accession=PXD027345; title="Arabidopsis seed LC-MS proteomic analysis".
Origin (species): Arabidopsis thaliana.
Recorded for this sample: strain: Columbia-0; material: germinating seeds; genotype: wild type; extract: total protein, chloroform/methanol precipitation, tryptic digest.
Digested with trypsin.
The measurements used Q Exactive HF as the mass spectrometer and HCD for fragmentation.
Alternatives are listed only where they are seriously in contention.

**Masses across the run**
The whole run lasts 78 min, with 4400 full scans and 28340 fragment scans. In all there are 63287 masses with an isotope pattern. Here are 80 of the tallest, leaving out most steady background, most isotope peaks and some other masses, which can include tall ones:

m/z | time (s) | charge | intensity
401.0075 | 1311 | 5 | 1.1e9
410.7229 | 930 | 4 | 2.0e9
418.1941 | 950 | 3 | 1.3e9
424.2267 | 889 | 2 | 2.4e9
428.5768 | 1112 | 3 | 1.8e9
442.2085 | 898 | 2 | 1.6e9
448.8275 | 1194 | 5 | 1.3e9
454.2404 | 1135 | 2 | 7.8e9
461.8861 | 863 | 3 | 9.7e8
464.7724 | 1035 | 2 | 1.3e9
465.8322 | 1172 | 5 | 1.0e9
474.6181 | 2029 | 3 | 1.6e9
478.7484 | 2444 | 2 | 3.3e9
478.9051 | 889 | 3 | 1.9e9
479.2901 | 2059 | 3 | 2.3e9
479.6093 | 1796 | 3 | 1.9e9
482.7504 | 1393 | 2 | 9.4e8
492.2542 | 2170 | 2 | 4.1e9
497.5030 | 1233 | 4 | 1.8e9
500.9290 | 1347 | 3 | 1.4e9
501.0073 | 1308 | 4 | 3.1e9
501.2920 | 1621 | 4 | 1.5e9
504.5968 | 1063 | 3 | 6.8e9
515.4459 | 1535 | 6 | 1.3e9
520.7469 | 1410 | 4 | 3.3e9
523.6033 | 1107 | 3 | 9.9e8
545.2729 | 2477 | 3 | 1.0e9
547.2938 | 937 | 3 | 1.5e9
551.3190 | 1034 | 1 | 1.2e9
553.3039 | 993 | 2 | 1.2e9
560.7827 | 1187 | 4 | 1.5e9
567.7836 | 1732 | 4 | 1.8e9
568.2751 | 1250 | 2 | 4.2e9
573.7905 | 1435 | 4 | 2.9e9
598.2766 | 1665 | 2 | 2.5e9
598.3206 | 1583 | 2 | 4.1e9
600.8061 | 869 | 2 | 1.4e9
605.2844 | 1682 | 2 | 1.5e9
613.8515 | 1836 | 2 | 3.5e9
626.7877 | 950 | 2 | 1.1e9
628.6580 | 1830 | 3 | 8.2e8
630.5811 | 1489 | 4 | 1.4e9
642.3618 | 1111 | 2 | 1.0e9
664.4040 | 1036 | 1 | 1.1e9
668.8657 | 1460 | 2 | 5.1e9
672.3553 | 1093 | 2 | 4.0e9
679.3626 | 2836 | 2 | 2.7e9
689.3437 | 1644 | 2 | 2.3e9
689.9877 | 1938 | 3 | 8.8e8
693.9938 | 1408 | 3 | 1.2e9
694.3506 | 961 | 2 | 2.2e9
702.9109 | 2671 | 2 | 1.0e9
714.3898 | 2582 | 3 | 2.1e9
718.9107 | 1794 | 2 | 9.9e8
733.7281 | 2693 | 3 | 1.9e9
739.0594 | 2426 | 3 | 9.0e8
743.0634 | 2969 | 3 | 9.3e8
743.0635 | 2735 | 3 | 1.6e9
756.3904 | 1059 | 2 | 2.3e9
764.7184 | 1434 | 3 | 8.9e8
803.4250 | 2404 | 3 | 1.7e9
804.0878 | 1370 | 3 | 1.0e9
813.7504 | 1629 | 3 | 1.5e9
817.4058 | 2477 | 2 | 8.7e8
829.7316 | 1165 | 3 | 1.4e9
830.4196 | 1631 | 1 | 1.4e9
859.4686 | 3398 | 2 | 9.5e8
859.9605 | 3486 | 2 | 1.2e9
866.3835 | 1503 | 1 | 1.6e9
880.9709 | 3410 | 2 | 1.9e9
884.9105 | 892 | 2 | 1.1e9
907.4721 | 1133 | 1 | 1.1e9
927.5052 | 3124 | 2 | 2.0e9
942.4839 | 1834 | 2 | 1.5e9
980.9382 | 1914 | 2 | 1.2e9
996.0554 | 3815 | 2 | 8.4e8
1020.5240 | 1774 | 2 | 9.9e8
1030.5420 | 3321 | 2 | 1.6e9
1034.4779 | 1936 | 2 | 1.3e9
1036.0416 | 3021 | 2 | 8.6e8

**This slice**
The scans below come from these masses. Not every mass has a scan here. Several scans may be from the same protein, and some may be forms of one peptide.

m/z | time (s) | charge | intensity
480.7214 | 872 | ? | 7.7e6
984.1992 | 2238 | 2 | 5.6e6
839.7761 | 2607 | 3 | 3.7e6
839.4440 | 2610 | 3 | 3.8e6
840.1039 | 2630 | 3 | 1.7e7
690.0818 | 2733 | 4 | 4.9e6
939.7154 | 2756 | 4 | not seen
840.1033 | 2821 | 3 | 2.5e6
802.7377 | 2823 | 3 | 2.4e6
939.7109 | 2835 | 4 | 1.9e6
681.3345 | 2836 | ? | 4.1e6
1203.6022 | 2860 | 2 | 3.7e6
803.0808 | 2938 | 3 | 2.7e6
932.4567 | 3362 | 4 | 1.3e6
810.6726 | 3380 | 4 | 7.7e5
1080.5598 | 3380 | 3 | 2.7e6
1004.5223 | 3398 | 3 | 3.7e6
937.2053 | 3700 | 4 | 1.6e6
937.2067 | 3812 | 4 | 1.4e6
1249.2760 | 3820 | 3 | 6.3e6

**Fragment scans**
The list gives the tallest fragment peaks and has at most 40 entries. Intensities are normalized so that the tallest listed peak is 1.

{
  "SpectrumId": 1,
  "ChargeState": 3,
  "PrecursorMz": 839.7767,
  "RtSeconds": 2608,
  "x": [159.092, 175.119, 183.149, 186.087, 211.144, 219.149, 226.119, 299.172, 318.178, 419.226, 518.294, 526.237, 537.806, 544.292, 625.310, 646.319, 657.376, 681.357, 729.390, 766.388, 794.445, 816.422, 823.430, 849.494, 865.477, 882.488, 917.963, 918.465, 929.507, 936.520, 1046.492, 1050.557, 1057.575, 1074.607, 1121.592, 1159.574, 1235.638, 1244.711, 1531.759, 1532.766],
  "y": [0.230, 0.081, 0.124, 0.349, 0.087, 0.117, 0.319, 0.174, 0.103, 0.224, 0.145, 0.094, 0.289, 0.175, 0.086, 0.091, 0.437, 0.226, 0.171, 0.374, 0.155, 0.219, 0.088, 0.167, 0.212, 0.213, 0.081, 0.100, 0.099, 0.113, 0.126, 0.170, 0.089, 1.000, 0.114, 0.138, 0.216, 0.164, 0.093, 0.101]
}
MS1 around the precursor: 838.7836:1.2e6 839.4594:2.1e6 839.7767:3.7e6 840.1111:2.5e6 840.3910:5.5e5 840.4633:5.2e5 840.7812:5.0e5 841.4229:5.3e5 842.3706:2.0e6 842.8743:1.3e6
Peak assignments: 318.178: y3, 419.226: y4, 518.294: y5, 681.357: y6, 794.445: y7, 865.477: y8, 936.520: y9, 1050.557: y10, 1121.592: y11, 1235.638: y12, 544.292: b5, 657.376: b6, 882.488: b8, 226.119: b2-NH3, 183.149: internal LP-CO, 186.087: internal NA, 211.144: internal LP, 625.310: internal PQWNV, 159.092: immonium W
Sequences that fit: {"KNAMVLPQWNVNANAALYVTNGK at M+1": 0.95, "KNAMVLPQWN(deam)VNANAALYVTNGK": 0.05}
Protein: 12S seed storage protein CRB (CRB, P15456)

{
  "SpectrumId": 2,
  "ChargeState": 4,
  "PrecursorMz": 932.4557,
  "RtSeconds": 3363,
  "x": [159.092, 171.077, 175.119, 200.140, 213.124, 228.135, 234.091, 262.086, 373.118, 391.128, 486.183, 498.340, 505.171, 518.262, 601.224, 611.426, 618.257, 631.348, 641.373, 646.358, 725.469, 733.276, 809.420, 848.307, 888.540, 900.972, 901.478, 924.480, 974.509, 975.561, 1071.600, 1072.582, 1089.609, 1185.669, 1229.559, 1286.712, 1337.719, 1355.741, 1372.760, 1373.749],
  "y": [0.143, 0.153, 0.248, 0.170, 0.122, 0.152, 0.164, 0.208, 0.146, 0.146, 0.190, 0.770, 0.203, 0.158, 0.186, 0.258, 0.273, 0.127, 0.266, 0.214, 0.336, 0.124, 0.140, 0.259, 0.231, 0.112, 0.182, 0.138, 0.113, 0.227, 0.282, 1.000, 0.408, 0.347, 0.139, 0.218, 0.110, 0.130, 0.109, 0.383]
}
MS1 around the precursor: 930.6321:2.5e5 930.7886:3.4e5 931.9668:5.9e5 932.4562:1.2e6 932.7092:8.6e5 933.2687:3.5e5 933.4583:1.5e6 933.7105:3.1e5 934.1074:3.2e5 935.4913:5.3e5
Peak assignments: 175.119: y1, 498.340: y4, 611.426: y5, 725.469: y6, 888.540: y7, 975.561: y8, 1072.582: y9, 1185.669: y10, 1286.712: y11, 1373.749: y12, 262.086: b2, 391.128: b3, 505.171: b4, 618.257: b5, 733.276: b6, 848.307: b7, 1355.741: y12-H2O, 373.118: b3-H2O, 601.224: b5-NH3, 234.091: a2, 200.140: internal NL-CO, 228.135: internal NL, 486.183: internal PSDAD, 518.262: internal PSLGY, 631.348: internal PSLGYI
Sequences that fit: {"C(cam)TENLDDPSDADVYKPSLGYISTLN(-nh3)SYNLPILR": 0.70}
Protein: 12S seed storage protein CRB (CRB, P15456), if the peptide is right

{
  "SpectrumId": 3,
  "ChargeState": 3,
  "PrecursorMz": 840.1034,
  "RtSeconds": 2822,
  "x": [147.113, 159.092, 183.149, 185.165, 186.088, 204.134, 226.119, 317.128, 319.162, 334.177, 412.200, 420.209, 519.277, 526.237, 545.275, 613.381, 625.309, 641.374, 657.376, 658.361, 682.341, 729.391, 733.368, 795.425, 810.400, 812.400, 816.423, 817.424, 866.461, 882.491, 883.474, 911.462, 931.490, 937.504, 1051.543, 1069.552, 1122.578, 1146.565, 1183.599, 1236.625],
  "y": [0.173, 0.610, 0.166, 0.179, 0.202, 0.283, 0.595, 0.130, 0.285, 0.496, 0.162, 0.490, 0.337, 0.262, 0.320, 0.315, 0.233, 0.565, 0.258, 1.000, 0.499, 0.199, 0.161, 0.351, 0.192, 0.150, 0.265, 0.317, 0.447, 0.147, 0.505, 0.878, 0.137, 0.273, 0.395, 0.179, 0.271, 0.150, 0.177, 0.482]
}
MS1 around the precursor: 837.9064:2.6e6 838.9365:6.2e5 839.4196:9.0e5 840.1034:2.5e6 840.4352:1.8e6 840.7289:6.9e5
Peak assignments: 147.113: y1, 204.134: y2, 319.162: y3, 420.209: y4, 519.277: y5, 682.341: y6, 795.425: y7, 866.461: y8, 937.504: y9, 1051.543: y10, 1122.578: y11, 1236.625: y12, 545.275: b5, 658.361: b6, 883.474: b8, 1069.552: b9, 1183.599: b10, 226.119: b2-H2O, 186.088: internal NA, 412.200: internal PQW, 625.309: internal PQWNV, 159.092: immonium W
Sequences that fit: {"KN(deam)AMVLPQWNVNANAALYVTN(deam)GK": 0.85}
Protein: 12S seed storage protein CRB (CRB, P15456)

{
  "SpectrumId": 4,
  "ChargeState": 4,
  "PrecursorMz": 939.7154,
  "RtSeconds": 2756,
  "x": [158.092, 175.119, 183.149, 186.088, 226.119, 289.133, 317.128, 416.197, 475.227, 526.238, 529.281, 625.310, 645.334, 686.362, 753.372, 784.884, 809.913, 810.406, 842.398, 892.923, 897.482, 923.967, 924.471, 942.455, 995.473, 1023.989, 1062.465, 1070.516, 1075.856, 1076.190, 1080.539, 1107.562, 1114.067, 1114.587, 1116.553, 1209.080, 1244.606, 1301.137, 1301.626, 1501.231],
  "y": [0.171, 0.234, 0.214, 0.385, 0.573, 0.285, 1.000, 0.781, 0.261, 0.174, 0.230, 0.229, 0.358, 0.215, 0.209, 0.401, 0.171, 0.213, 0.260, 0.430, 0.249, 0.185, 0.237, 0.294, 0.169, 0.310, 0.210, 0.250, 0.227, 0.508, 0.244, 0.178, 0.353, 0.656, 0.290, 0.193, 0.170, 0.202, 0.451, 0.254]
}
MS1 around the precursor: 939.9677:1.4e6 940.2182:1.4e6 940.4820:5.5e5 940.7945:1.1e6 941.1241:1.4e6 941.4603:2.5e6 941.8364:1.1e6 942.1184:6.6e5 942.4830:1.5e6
Peak assignments: 175.119: y1, 475.227: y4, 1062.465: y9, 784.884: y14++, 842.398: y15++, 892.923: y16++, 942.455: y17++, 1023.989: y18++, 1080.539: y19++, 1301.137: y24++, 1075.856: y29+++, 186.088: b2, 317.128: b3, 416.197: b4, 529.281: b5, 158.092: a2, 289.133: a3, 226.119: internal PQ, 526.238: internal PQWN, 625.310: internal PQWNV, 1076.190: y29+++ isotope
Sequences that fit: {"NAMVLPQWNVNANAALYVTN(deam)GKAHIQMVNDNGER at M+2": 0.90}
Protein: 12S seed storage protein CRB (CRB, P15456)

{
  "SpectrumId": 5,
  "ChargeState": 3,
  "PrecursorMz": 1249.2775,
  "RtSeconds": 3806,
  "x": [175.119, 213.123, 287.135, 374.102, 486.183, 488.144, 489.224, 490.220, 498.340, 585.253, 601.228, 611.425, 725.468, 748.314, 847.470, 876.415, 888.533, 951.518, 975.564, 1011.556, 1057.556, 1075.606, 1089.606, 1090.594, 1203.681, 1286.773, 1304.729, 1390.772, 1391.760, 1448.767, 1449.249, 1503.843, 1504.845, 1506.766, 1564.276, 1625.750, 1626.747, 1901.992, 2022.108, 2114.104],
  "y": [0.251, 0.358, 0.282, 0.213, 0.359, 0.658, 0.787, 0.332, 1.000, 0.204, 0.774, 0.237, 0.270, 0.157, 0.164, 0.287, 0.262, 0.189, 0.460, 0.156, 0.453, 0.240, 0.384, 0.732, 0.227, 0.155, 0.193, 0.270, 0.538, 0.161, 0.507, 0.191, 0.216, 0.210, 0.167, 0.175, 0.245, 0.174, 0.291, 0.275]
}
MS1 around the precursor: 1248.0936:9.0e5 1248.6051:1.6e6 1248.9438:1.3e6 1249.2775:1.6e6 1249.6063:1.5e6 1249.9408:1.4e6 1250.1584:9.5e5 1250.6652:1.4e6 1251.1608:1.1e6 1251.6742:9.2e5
Peak assignments: 175.119: y1, 498.340: y4, 611.425: y5, 725.468: y6, 888.533: y7, 975.564: y8, 1090.594: y9, 1203.681: y10, 1304.729: y11, 1391.760: y12, 1504.845: y13, 2022.108: y18, 1011.556: y18++, 1075.606: y19++, 1449.249: y26++, 1506.766: y27++, 1564.276: y28++, 488.144: b4-NH3, 601.228: b5-NH3, 486.183: internal PSDAD, 585.253: internal PSDADV
Sequences that fit: {"C(cam)TENLDDPSDADVYKPSLGYISTLN(deam)SYNLPILR at M+1": 0.90}
Protein: 12S seed storage protein CRB (CRB, P15456)

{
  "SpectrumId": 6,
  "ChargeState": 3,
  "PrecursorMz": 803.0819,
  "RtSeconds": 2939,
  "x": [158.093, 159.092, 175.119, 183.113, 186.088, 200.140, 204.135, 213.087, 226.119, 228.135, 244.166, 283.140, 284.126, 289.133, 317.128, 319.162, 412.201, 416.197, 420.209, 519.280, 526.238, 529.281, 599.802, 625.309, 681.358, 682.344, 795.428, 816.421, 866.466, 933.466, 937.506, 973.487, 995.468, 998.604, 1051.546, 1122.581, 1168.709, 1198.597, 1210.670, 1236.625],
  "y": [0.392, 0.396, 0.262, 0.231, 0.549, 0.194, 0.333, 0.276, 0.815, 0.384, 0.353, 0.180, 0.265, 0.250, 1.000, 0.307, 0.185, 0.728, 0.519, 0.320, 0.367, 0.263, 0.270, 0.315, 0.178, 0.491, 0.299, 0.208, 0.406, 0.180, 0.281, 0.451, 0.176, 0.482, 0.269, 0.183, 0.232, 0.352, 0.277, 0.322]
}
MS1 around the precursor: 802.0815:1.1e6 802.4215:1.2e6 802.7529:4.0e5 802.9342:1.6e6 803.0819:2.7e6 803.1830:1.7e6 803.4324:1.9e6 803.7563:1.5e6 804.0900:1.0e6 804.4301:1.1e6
Peak assignments: nothing assigned
Sequences that fit: no peptide assigned

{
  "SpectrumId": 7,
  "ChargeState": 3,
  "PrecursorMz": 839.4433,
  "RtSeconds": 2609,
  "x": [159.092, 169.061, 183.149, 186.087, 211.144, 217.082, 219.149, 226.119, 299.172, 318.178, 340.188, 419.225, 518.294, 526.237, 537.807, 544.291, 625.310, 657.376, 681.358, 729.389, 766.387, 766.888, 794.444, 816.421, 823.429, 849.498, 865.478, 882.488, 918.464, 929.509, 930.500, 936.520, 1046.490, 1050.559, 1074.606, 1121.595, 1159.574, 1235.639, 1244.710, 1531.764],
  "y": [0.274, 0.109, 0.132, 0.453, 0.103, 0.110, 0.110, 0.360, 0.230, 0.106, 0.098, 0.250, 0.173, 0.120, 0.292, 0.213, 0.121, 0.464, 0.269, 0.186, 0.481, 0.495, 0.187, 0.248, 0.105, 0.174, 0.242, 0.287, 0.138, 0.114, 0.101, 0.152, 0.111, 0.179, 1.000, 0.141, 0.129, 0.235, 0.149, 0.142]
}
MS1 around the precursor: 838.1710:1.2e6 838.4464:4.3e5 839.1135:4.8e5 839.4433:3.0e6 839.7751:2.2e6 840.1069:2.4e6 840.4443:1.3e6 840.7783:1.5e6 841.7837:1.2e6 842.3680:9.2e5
Peak assignments: 318.178: y3, 419.225: y4, 518.294: y5, 681.358: y6, 794.444: y7, 865.478: y8, 936.520: y9, 1050.559: y10, 1121.595: y11, 1235.639: y12, 544.291: b5, 657.376: b6, 882.488: b8, 226.119: b2-NH3, 625.310: internal PQWNV, 159.092: immonium W
Sequences that fit: {"KNAMVLPQWNVNANAALYVTNGK": 0.99}
Protein: 12S seed storage protein CRB (CRB, P15456)

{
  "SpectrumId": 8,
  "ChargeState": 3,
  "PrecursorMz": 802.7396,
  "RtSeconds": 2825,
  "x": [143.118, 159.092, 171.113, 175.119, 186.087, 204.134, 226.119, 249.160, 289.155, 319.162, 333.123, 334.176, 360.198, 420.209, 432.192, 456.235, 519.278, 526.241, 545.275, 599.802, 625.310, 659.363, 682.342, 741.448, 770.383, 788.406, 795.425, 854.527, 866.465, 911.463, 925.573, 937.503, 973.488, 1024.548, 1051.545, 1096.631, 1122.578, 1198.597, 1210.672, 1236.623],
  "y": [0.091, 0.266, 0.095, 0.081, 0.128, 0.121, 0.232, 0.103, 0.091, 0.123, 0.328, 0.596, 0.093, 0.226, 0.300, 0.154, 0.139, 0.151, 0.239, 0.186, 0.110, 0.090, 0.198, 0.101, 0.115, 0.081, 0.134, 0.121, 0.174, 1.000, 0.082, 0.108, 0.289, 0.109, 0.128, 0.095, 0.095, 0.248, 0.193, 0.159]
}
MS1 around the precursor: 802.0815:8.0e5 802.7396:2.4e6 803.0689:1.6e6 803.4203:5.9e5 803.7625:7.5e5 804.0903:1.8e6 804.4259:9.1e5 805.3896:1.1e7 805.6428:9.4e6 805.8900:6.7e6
Peak assignments: 204.134: y2, 319.162: y3, 420.209: y4, 519.278: y5, 682.342: y6, 795.425: y7, 866.465: y8, 937.503: y9, 1051.545: y10, 1122.578: y11, 1236.623: y12, 186.087: b2, 333.123: b3, 432.192: b4, 545.275: b5, 770.383: b7, 226.119: internal PQ, 360.198: internal M(ox)VL, 526.241: internal PQWN, 625.310: internal PQWNV, 159.092: immonium W
Sequences that fit: {"NAM(ox)VLPQWNVNANAALYVTN(deam)GK at M+1": 0.90}
Protein: 12S seed storage protein CRB (CRB, P15456)

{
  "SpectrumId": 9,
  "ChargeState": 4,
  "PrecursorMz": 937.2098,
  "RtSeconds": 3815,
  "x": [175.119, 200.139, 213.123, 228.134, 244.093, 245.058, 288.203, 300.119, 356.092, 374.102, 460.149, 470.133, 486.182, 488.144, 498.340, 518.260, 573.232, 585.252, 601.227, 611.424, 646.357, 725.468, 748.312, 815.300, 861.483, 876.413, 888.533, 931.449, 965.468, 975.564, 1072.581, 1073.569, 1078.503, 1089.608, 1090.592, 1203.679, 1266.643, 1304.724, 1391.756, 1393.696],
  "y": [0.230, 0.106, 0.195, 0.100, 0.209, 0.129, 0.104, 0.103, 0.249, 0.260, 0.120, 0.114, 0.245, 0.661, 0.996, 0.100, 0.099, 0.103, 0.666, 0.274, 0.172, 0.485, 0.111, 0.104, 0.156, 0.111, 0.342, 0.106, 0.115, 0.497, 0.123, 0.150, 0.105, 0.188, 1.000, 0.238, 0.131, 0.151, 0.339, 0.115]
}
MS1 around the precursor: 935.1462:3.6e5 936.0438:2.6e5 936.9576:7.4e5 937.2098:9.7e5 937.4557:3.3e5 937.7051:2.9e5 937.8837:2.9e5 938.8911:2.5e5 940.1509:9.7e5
Peak assignments: 175.119: y1, 288.203: y2, 498.340: y4, 611.424: y5, 725.468: y6, 888.533: y7, 975.564: y8, 1090.592: y9, 1203.679: y10, 1304.724: y11, 1391.756: y12, 1072.581: y9-H2O, 1073.569: y9-NH3, 488.144: b4-NH3, 601.227: b5-NH3, 200.139: internal NL-CO, 228.134: internal NL, 244.093: internal EN, 300.119: internal DPS, 486.182: internal PSDAD, 518.260: internal PSLGY, 585.252: internal PSDADV
Sequences that fit: {"C(cam)TENLDDPSDADVYKPSLGYISTLN(deam)SYNLPILR at M+1": 0.85}
Protein: 12S seed storage protein CRB (CRB, P15456)

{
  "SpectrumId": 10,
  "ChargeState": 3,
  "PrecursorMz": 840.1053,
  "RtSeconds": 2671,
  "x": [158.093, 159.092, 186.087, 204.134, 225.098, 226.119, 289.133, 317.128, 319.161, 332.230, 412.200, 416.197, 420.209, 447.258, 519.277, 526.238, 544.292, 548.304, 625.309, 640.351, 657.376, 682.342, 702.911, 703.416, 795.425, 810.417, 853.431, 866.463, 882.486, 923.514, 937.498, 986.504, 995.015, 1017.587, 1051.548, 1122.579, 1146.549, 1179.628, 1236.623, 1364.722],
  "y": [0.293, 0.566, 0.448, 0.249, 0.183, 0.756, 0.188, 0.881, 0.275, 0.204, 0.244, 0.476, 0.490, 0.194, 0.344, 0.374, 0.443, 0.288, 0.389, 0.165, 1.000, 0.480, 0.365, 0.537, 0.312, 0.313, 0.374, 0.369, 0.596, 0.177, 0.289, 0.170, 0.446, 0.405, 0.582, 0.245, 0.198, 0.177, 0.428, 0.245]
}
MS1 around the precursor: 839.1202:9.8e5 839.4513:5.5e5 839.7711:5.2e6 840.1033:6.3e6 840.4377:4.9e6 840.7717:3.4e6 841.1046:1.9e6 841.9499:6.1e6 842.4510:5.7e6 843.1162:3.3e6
Peak assignments: 204.134: y2, 319.161: y3, 420.209: y4, 519.277: y5, 682.342: y6, 795.425: y7, 866.463: y8, 937.498: y9, 1051.548: y10, 1122.579: y11, 1236.623: y12, 544.292: b5, 657.376: b6, 882.486: b8, 226.119: b2-NH3, 640.351: b6-NH3, 853.431: b16-NH3++, 158.093: internal NA-CO, 186.087: internal NA, 317.128: internal NAM, 412.200: internal PQW, 416.197: internal NAMV, 447.258: internal ALYV, 526.238: internal PQWN, 625.309: internal PQWNV, 159.092: immonium W
Sequences that fit: {"KNAMVLPQWNVNANAALYVTN(deam)GK at M+1": 0.85}
Protein: 12S seed storage protein CRB (CRB, P15456)

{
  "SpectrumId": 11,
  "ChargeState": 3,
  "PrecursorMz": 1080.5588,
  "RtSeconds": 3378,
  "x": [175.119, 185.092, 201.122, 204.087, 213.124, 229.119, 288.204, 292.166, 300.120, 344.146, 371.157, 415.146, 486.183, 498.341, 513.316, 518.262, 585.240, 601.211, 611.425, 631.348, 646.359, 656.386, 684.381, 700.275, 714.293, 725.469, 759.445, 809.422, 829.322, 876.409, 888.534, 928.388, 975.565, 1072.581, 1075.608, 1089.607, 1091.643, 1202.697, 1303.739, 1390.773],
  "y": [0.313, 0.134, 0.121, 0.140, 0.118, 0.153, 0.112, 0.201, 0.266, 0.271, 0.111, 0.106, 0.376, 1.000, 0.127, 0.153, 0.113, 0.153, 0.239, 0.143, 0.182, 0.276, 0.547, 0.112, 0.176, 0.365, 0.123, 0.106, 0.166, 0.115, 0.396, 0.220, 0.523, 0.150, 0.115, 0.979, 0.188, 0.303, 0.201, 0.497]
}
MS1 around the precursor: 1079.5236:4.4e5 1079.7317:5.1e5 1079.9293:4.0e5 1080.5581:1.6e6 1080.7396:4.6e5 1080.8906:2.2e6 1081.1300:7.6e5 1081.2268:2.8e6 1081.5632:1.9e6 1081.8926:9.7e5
Peak assignments: 175.119: y1, 288.204: y2, 498.341: y4, 611.425: y5, 725.469: y6, 888.534: y7, 975.565: y8, 1089.607: y9, 1202.697: y10, 1303.739: y11, 1390.773: y12, 229.119: b2, 344.146: b3, 714.293: b7, 829.322: b8, 928.388: b9, 1072.581: y9-NH3, 201.122: a2, 185.092: internal PS, 292.166: internal YK, 300.120: internal DPS, 371.157: internal PSDA, 415.146: internal DDPS, 486.183: internal PSDAD, 518.262: internal PSLGY, 631.348: internal PSLGYI
Sequences that fit: {"LDDPSDADVYKPSLGYISTLNSYNLPILR": 0.99}
Protein: 12S seed storage protein CRB (CRB, P15456)

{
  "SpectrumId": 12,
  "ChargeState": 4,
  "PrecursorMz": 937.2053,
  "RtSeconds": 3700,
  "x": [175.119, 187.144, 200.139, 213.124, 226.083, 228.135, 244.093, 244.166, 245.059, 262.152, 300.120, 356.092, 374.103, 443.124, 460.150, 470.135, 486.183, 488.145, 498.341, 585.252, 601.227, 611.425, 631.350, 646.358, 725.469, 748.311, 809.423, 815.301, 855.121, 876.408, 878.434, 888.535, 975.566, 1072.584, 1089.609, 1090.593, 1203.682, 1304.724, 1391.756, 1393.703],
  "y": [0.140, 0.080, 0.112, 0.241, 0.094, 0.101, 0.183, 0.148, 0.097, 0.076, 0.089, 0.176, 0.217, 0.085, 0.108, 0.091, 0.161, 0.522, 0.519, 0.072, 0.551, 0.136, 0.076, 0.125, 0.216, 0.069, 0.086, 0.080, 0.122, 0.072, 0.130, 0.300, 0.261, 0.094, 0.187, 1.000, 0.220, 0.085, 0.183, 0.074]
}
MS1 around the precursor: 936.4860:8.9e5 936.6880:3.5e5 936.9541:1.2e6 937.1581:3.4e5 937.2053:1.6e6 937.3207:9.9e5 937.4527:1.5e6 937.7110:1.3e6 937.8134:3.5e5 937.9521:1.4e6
Peak assignments: 175.119: y1, 498.341: y4, 611.425: y5, 725.469: y6, 888.535: y7, 975.566: y8, 1090.593: y9, 1203.682: y10, 1304.724: y11, 1391.756: y12, 1072.584: y9-H2O, 488.145: b4-NH3, 601.227: b5-NH3, 200.139: internal NL-CO, 226.083: internal EN-H2O, 228.135: internal NL, 244.093: internal EN, 300.120: internal DPS, 486.183: internal PSDAD, 585.252: internal PSDADV, 631.350: internal PSLGYI
Sequences that fit: {"C(cam)TENLDDPSDADVYKPSLGYISTLN(deam)SYNLPILR at M+1": 0.65, "C(cam)TEN(deam)LDDPSDADVYKPSLGYISTLN(deam)SYNLPILR": 0.10}
Protein: 12S seed storage protein CRB (CRB, P15456), if the peptide is right

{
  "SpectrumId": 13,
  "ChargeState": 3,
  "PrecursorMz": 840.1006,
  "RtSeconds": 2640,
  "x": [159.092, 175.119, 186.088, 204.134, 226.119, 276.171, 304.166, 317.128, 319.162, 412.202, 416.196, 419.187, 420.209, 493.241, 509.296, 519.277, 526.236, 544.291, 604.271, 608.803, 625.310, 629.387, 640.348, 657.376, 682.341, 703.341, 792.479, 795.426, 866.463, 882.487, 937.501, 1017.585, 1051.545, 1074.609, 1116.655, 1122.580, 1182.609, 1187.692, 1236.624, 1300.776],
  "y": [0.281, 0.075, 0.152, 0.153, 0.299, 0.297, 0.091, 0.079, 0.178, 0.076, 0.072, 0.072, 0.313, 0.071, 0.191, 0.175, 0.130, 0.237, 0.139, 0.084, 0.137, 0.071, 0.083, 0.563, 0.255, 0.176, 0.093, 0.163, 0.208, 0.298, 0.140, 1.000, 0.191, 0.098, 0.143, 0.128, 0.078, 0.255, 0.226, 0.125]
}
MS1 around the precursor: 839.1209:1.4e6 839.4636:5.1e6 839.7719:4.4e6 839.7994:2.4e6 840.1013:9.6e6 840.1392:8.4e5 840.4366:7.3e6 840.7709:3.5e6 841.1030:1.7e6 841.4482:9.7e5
Peak assignments: 204.134: y2, 319.162: y3, 420.209: y4, 519.277: y5, 682.341: y6, 795.426: y7, 866.463: y8, 937.501: y9, 1051.545: y10, 1122.580: y11, 1236.624: y12, 544.291: b5, 657.376: b6, 882.487: b8, 1182.609: b10, 226.119: b2-NH3, 640.348: b6-NH3, 186.088: internal NA, 317.128: internal NAM, 412.202: internal PQW, 416.196: internal NAMV, 625.310: internal PQWNV, 159.092: immonium W
Sequences that fit: {"KNAMVLPQWNVNANAALYVTN(deam)GK at M+1": 0.80, "KNAMVLPQWNVN(deam)ANAALYVTN(deam)GK": 0.05}
Protein: 12S seed storage protein CRB (CRB, P15456)

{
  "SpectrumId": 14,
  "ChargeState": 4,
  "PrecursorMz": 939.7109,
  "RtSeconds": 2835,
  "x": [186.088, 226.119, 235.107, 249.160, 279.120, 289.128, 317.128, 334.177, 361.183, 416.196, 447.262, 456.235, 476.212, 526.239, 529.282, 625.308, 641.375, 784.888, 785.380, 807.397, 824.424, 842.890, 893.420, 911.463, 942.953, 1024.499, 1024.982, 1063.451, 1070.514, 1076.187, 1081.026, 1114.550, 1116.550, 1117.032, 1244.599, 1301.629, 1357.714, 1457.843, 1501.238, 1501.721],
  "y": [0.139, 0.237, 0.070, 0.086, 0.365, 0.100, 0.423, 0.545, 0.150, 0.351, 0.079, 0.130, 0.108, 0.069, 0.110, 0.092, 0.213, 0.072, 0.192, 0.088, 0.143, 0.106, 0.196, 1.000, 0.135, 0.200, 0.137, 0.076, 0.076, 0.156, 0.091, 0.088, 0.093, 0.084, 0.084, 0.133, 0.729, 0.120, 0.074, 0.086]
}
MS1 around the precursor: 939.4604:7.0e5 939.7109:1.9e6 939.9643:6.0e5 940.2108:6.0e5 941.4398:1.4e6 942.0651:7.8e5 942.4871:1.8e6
Peak assignments: 361.183: y3, 476.212: y4, 1063.451: y9, 785.380: y14++, 186.088: b2, 317.128: b3, 416.196: b4, 529.282: b5, 447.262: internal ALYV, 526.239: internal PQWN, 625.308: internal PQWNV
Sequences that fit: {"NAMVLPQWNVNANAALYVTNGKAHIQMVNDN(deam)GER at M+2": 0.60}
Protein: 12S seed storage protein CRB (CRB, P15456), if the peptide is right

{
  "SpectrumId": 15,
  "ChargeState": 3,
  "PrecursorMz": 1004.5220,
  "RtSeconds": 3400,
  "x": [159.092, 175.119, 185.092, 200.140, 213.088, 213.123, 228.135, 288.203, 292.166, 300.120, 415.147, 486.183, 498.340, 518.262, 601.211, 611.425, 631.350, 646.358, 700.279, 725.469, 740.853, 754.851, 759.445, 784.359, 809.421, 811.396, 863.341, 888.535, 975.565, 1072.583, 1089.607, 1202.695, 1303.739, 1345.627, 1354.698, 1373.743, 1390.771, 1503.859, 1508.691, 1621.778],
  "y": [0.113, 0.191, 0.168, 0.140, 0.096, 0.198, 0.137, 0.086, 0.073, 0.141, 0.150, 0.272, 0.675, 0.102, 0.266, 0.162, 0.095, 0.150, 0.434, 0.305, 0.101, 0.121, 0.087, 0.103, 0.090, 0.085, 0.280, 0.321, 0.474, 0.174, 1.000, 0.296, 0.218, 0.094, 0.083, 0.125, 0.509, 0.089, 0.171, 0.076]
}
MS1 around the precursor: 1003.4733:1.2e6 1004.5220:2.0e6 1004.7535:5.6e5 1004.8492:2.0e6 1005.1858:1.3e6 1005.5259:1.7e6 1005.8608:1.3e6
Relative to scan 11, the neutral mass is about 228.11 Da lighter. Recurring here: that scan's y5, y6, y7, y8, y9, y10, y11 and y12. Shifted by that mass: that scan's b7 to 486.183 (b5 here), b8 to 601.211 (b6 here), b9 to 700.279 (b7 here).
Peak assignments: 175.119: y1, 288.203: y2, 498.340: y4, 611.425: y5, 725.469: y6, 888.535: y7, 975.565: y8, 1089.607: y9, 1202.695: y10, 1303.739: y11, 1390.771: y12, 1503.859: y13, 213.088: b2, 300.120: b3, 415.147: b4, 486.183: b5, 601.211: b6, 700.279: b7, 863.341: b8, 1345.627: b13, 1508.691: b14, 754.851: b14++, 1621.778: b15, 811.396: b15++, 1072.583: y9-NH3, 1373.743: y12-NH3, 185.092: a2, 200.140: internal LN-CO, 228.135: internal LN, 292.166: internal YK, 518.262: internal PSLGY, 631.350: internal PSLGYI
Sequences that fit: {"DPSDADVYKPSLGYISTLNSYNLPILR": 0.99}
Protein: 12S seed storage protein CRB (CRB, P15456)

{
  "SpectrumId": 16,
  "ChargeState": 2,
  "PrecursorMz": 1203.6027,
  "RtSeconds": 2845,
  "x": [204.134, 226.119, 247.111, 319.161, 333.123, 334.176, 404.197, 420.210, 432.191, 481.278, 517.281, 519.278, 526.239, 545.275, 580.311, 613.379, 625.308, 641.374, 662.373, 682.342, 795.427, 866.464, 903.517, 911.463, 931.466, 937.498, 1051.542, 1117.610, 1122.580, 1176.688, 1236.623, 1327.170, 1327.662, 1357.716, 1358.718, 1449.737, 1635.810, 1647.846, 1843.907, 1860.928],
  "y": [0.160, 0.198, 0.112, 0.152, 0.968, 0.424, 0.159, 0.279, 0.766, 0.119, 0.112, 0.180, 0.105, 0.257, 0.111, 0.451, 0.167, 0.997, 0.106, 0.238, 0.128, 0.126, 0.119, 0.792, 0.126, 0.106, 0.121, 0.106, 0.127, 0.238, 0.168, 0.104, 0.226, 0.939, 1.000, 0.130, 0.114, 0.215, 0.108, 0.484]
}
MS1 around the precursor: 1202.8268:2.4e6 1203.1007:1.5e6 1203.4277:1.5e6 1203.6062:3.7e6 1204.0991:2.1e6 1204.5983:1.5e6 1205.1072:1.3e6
Peak assignments: 204.134: y2, 319.161: y3, 420.210: y4, 519.278: y5, 682.342: y6, 795.427: y7, 866.464: y8, 937.498: y9, 1051.542: y10, 1122.580: y11, 1236.623: y12, 1449.737: y14, 1635.810: y15, 1860.928: y17, 333.123: b3, 432.191: b4, 545.275: b5, 1843.907: y17-NH3, 481.278: b5-CH4SO, 625.308: b6-NH3, 404.197: a4, 517.281: a5, 226.119: internal PQ, 247.111: internal M(ox)V, 526.239: internal PQWN
Sequences that fit: {"NAM(ox)VLPQWNVNANAALYVTN(deam)GK at M+1": 0.90}
Protein: 12S seed storage protein CRB (CRB, P15456)

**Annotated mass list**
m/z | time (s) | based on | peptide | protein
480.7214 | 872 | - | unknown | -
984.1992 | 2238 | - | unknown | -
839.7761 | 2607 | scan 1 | KNAMVLPQWNVNANAALYVTNGK at M+1 | CRB
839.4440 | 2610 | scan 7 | KNAMVLPQWNVNANAALYVTNGK | CRB
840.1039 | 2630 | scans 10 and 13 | KNAMVLPQWNVNANAALYVTN(deam)GK at M+1 | CRB
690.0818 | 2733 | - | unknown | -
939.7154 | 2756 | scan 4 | NAMVLPQWNVNANAALYVTN(deam)GKAHIQMVNDNGER at M+2 | CRB
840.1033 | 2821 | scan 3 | KN(deam)AMVLPQWNVNANAALYVTN(deam)GK | CRB
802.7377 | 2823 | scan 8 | NAM(ox)VLPQWNVNANAALYVTN(deam)GK at M+1 | CRB
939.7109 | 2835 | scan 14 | NAMVLPQWNVNANAALYVTNGKAHIQMVNDN(deam)GER at M+2 (uncertain) | CRB, if the peptide is right
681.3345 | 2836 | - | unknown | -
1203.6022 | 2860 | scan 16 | NAM(ox)VLPQWNVNANAALYVTN(deam)GK at M+1 | CRB
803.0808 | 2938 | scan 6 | unknown | -
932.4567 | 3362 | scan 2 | C(cam)TENLDDPSDADVYKPSLGYISTLN(-nh3)SYNLPILR (uncertain) | CRB, if the peptide is right
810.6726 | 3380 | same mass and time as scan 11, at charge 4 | LDDPSDADVYKPSLGYISTLNSYNLPILR | CRB
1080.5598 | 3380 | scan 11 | LDDPSDADVYKPSLGYISTLNSYNLPILR | CRB
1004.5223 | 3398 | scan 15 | DPSDADVYKPSLGYISTLNSYNLPILR | CRB
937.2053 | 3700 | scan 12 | C(cam)TENLDDPSDADVYKPSLGYISTLN(deam)SYNLPILR at M+1 (uncertain) | CRB, if the peptide is right
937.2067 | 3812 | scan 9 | C(cam)TENLDDPSDADVYKPSLGYISTLN(deam)SYNLPILR at M+1 | CRB
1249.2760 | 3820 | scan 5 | C(cam)TENLDDPSDADVYKPSLGYISTLN(deam)SYNLPILR at M+1 | CRB

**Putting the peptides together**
- Scans 1, 3, 4, 5, 7, 8, 9, 10, 11, 13, 15 and 16: 6 peptides of 12S seed storage protein CRB (CRB, P15456). These scans cover residues 280-312 and 325-359 of its 455 residues. Scans 2, 12 and 14 may belong here too.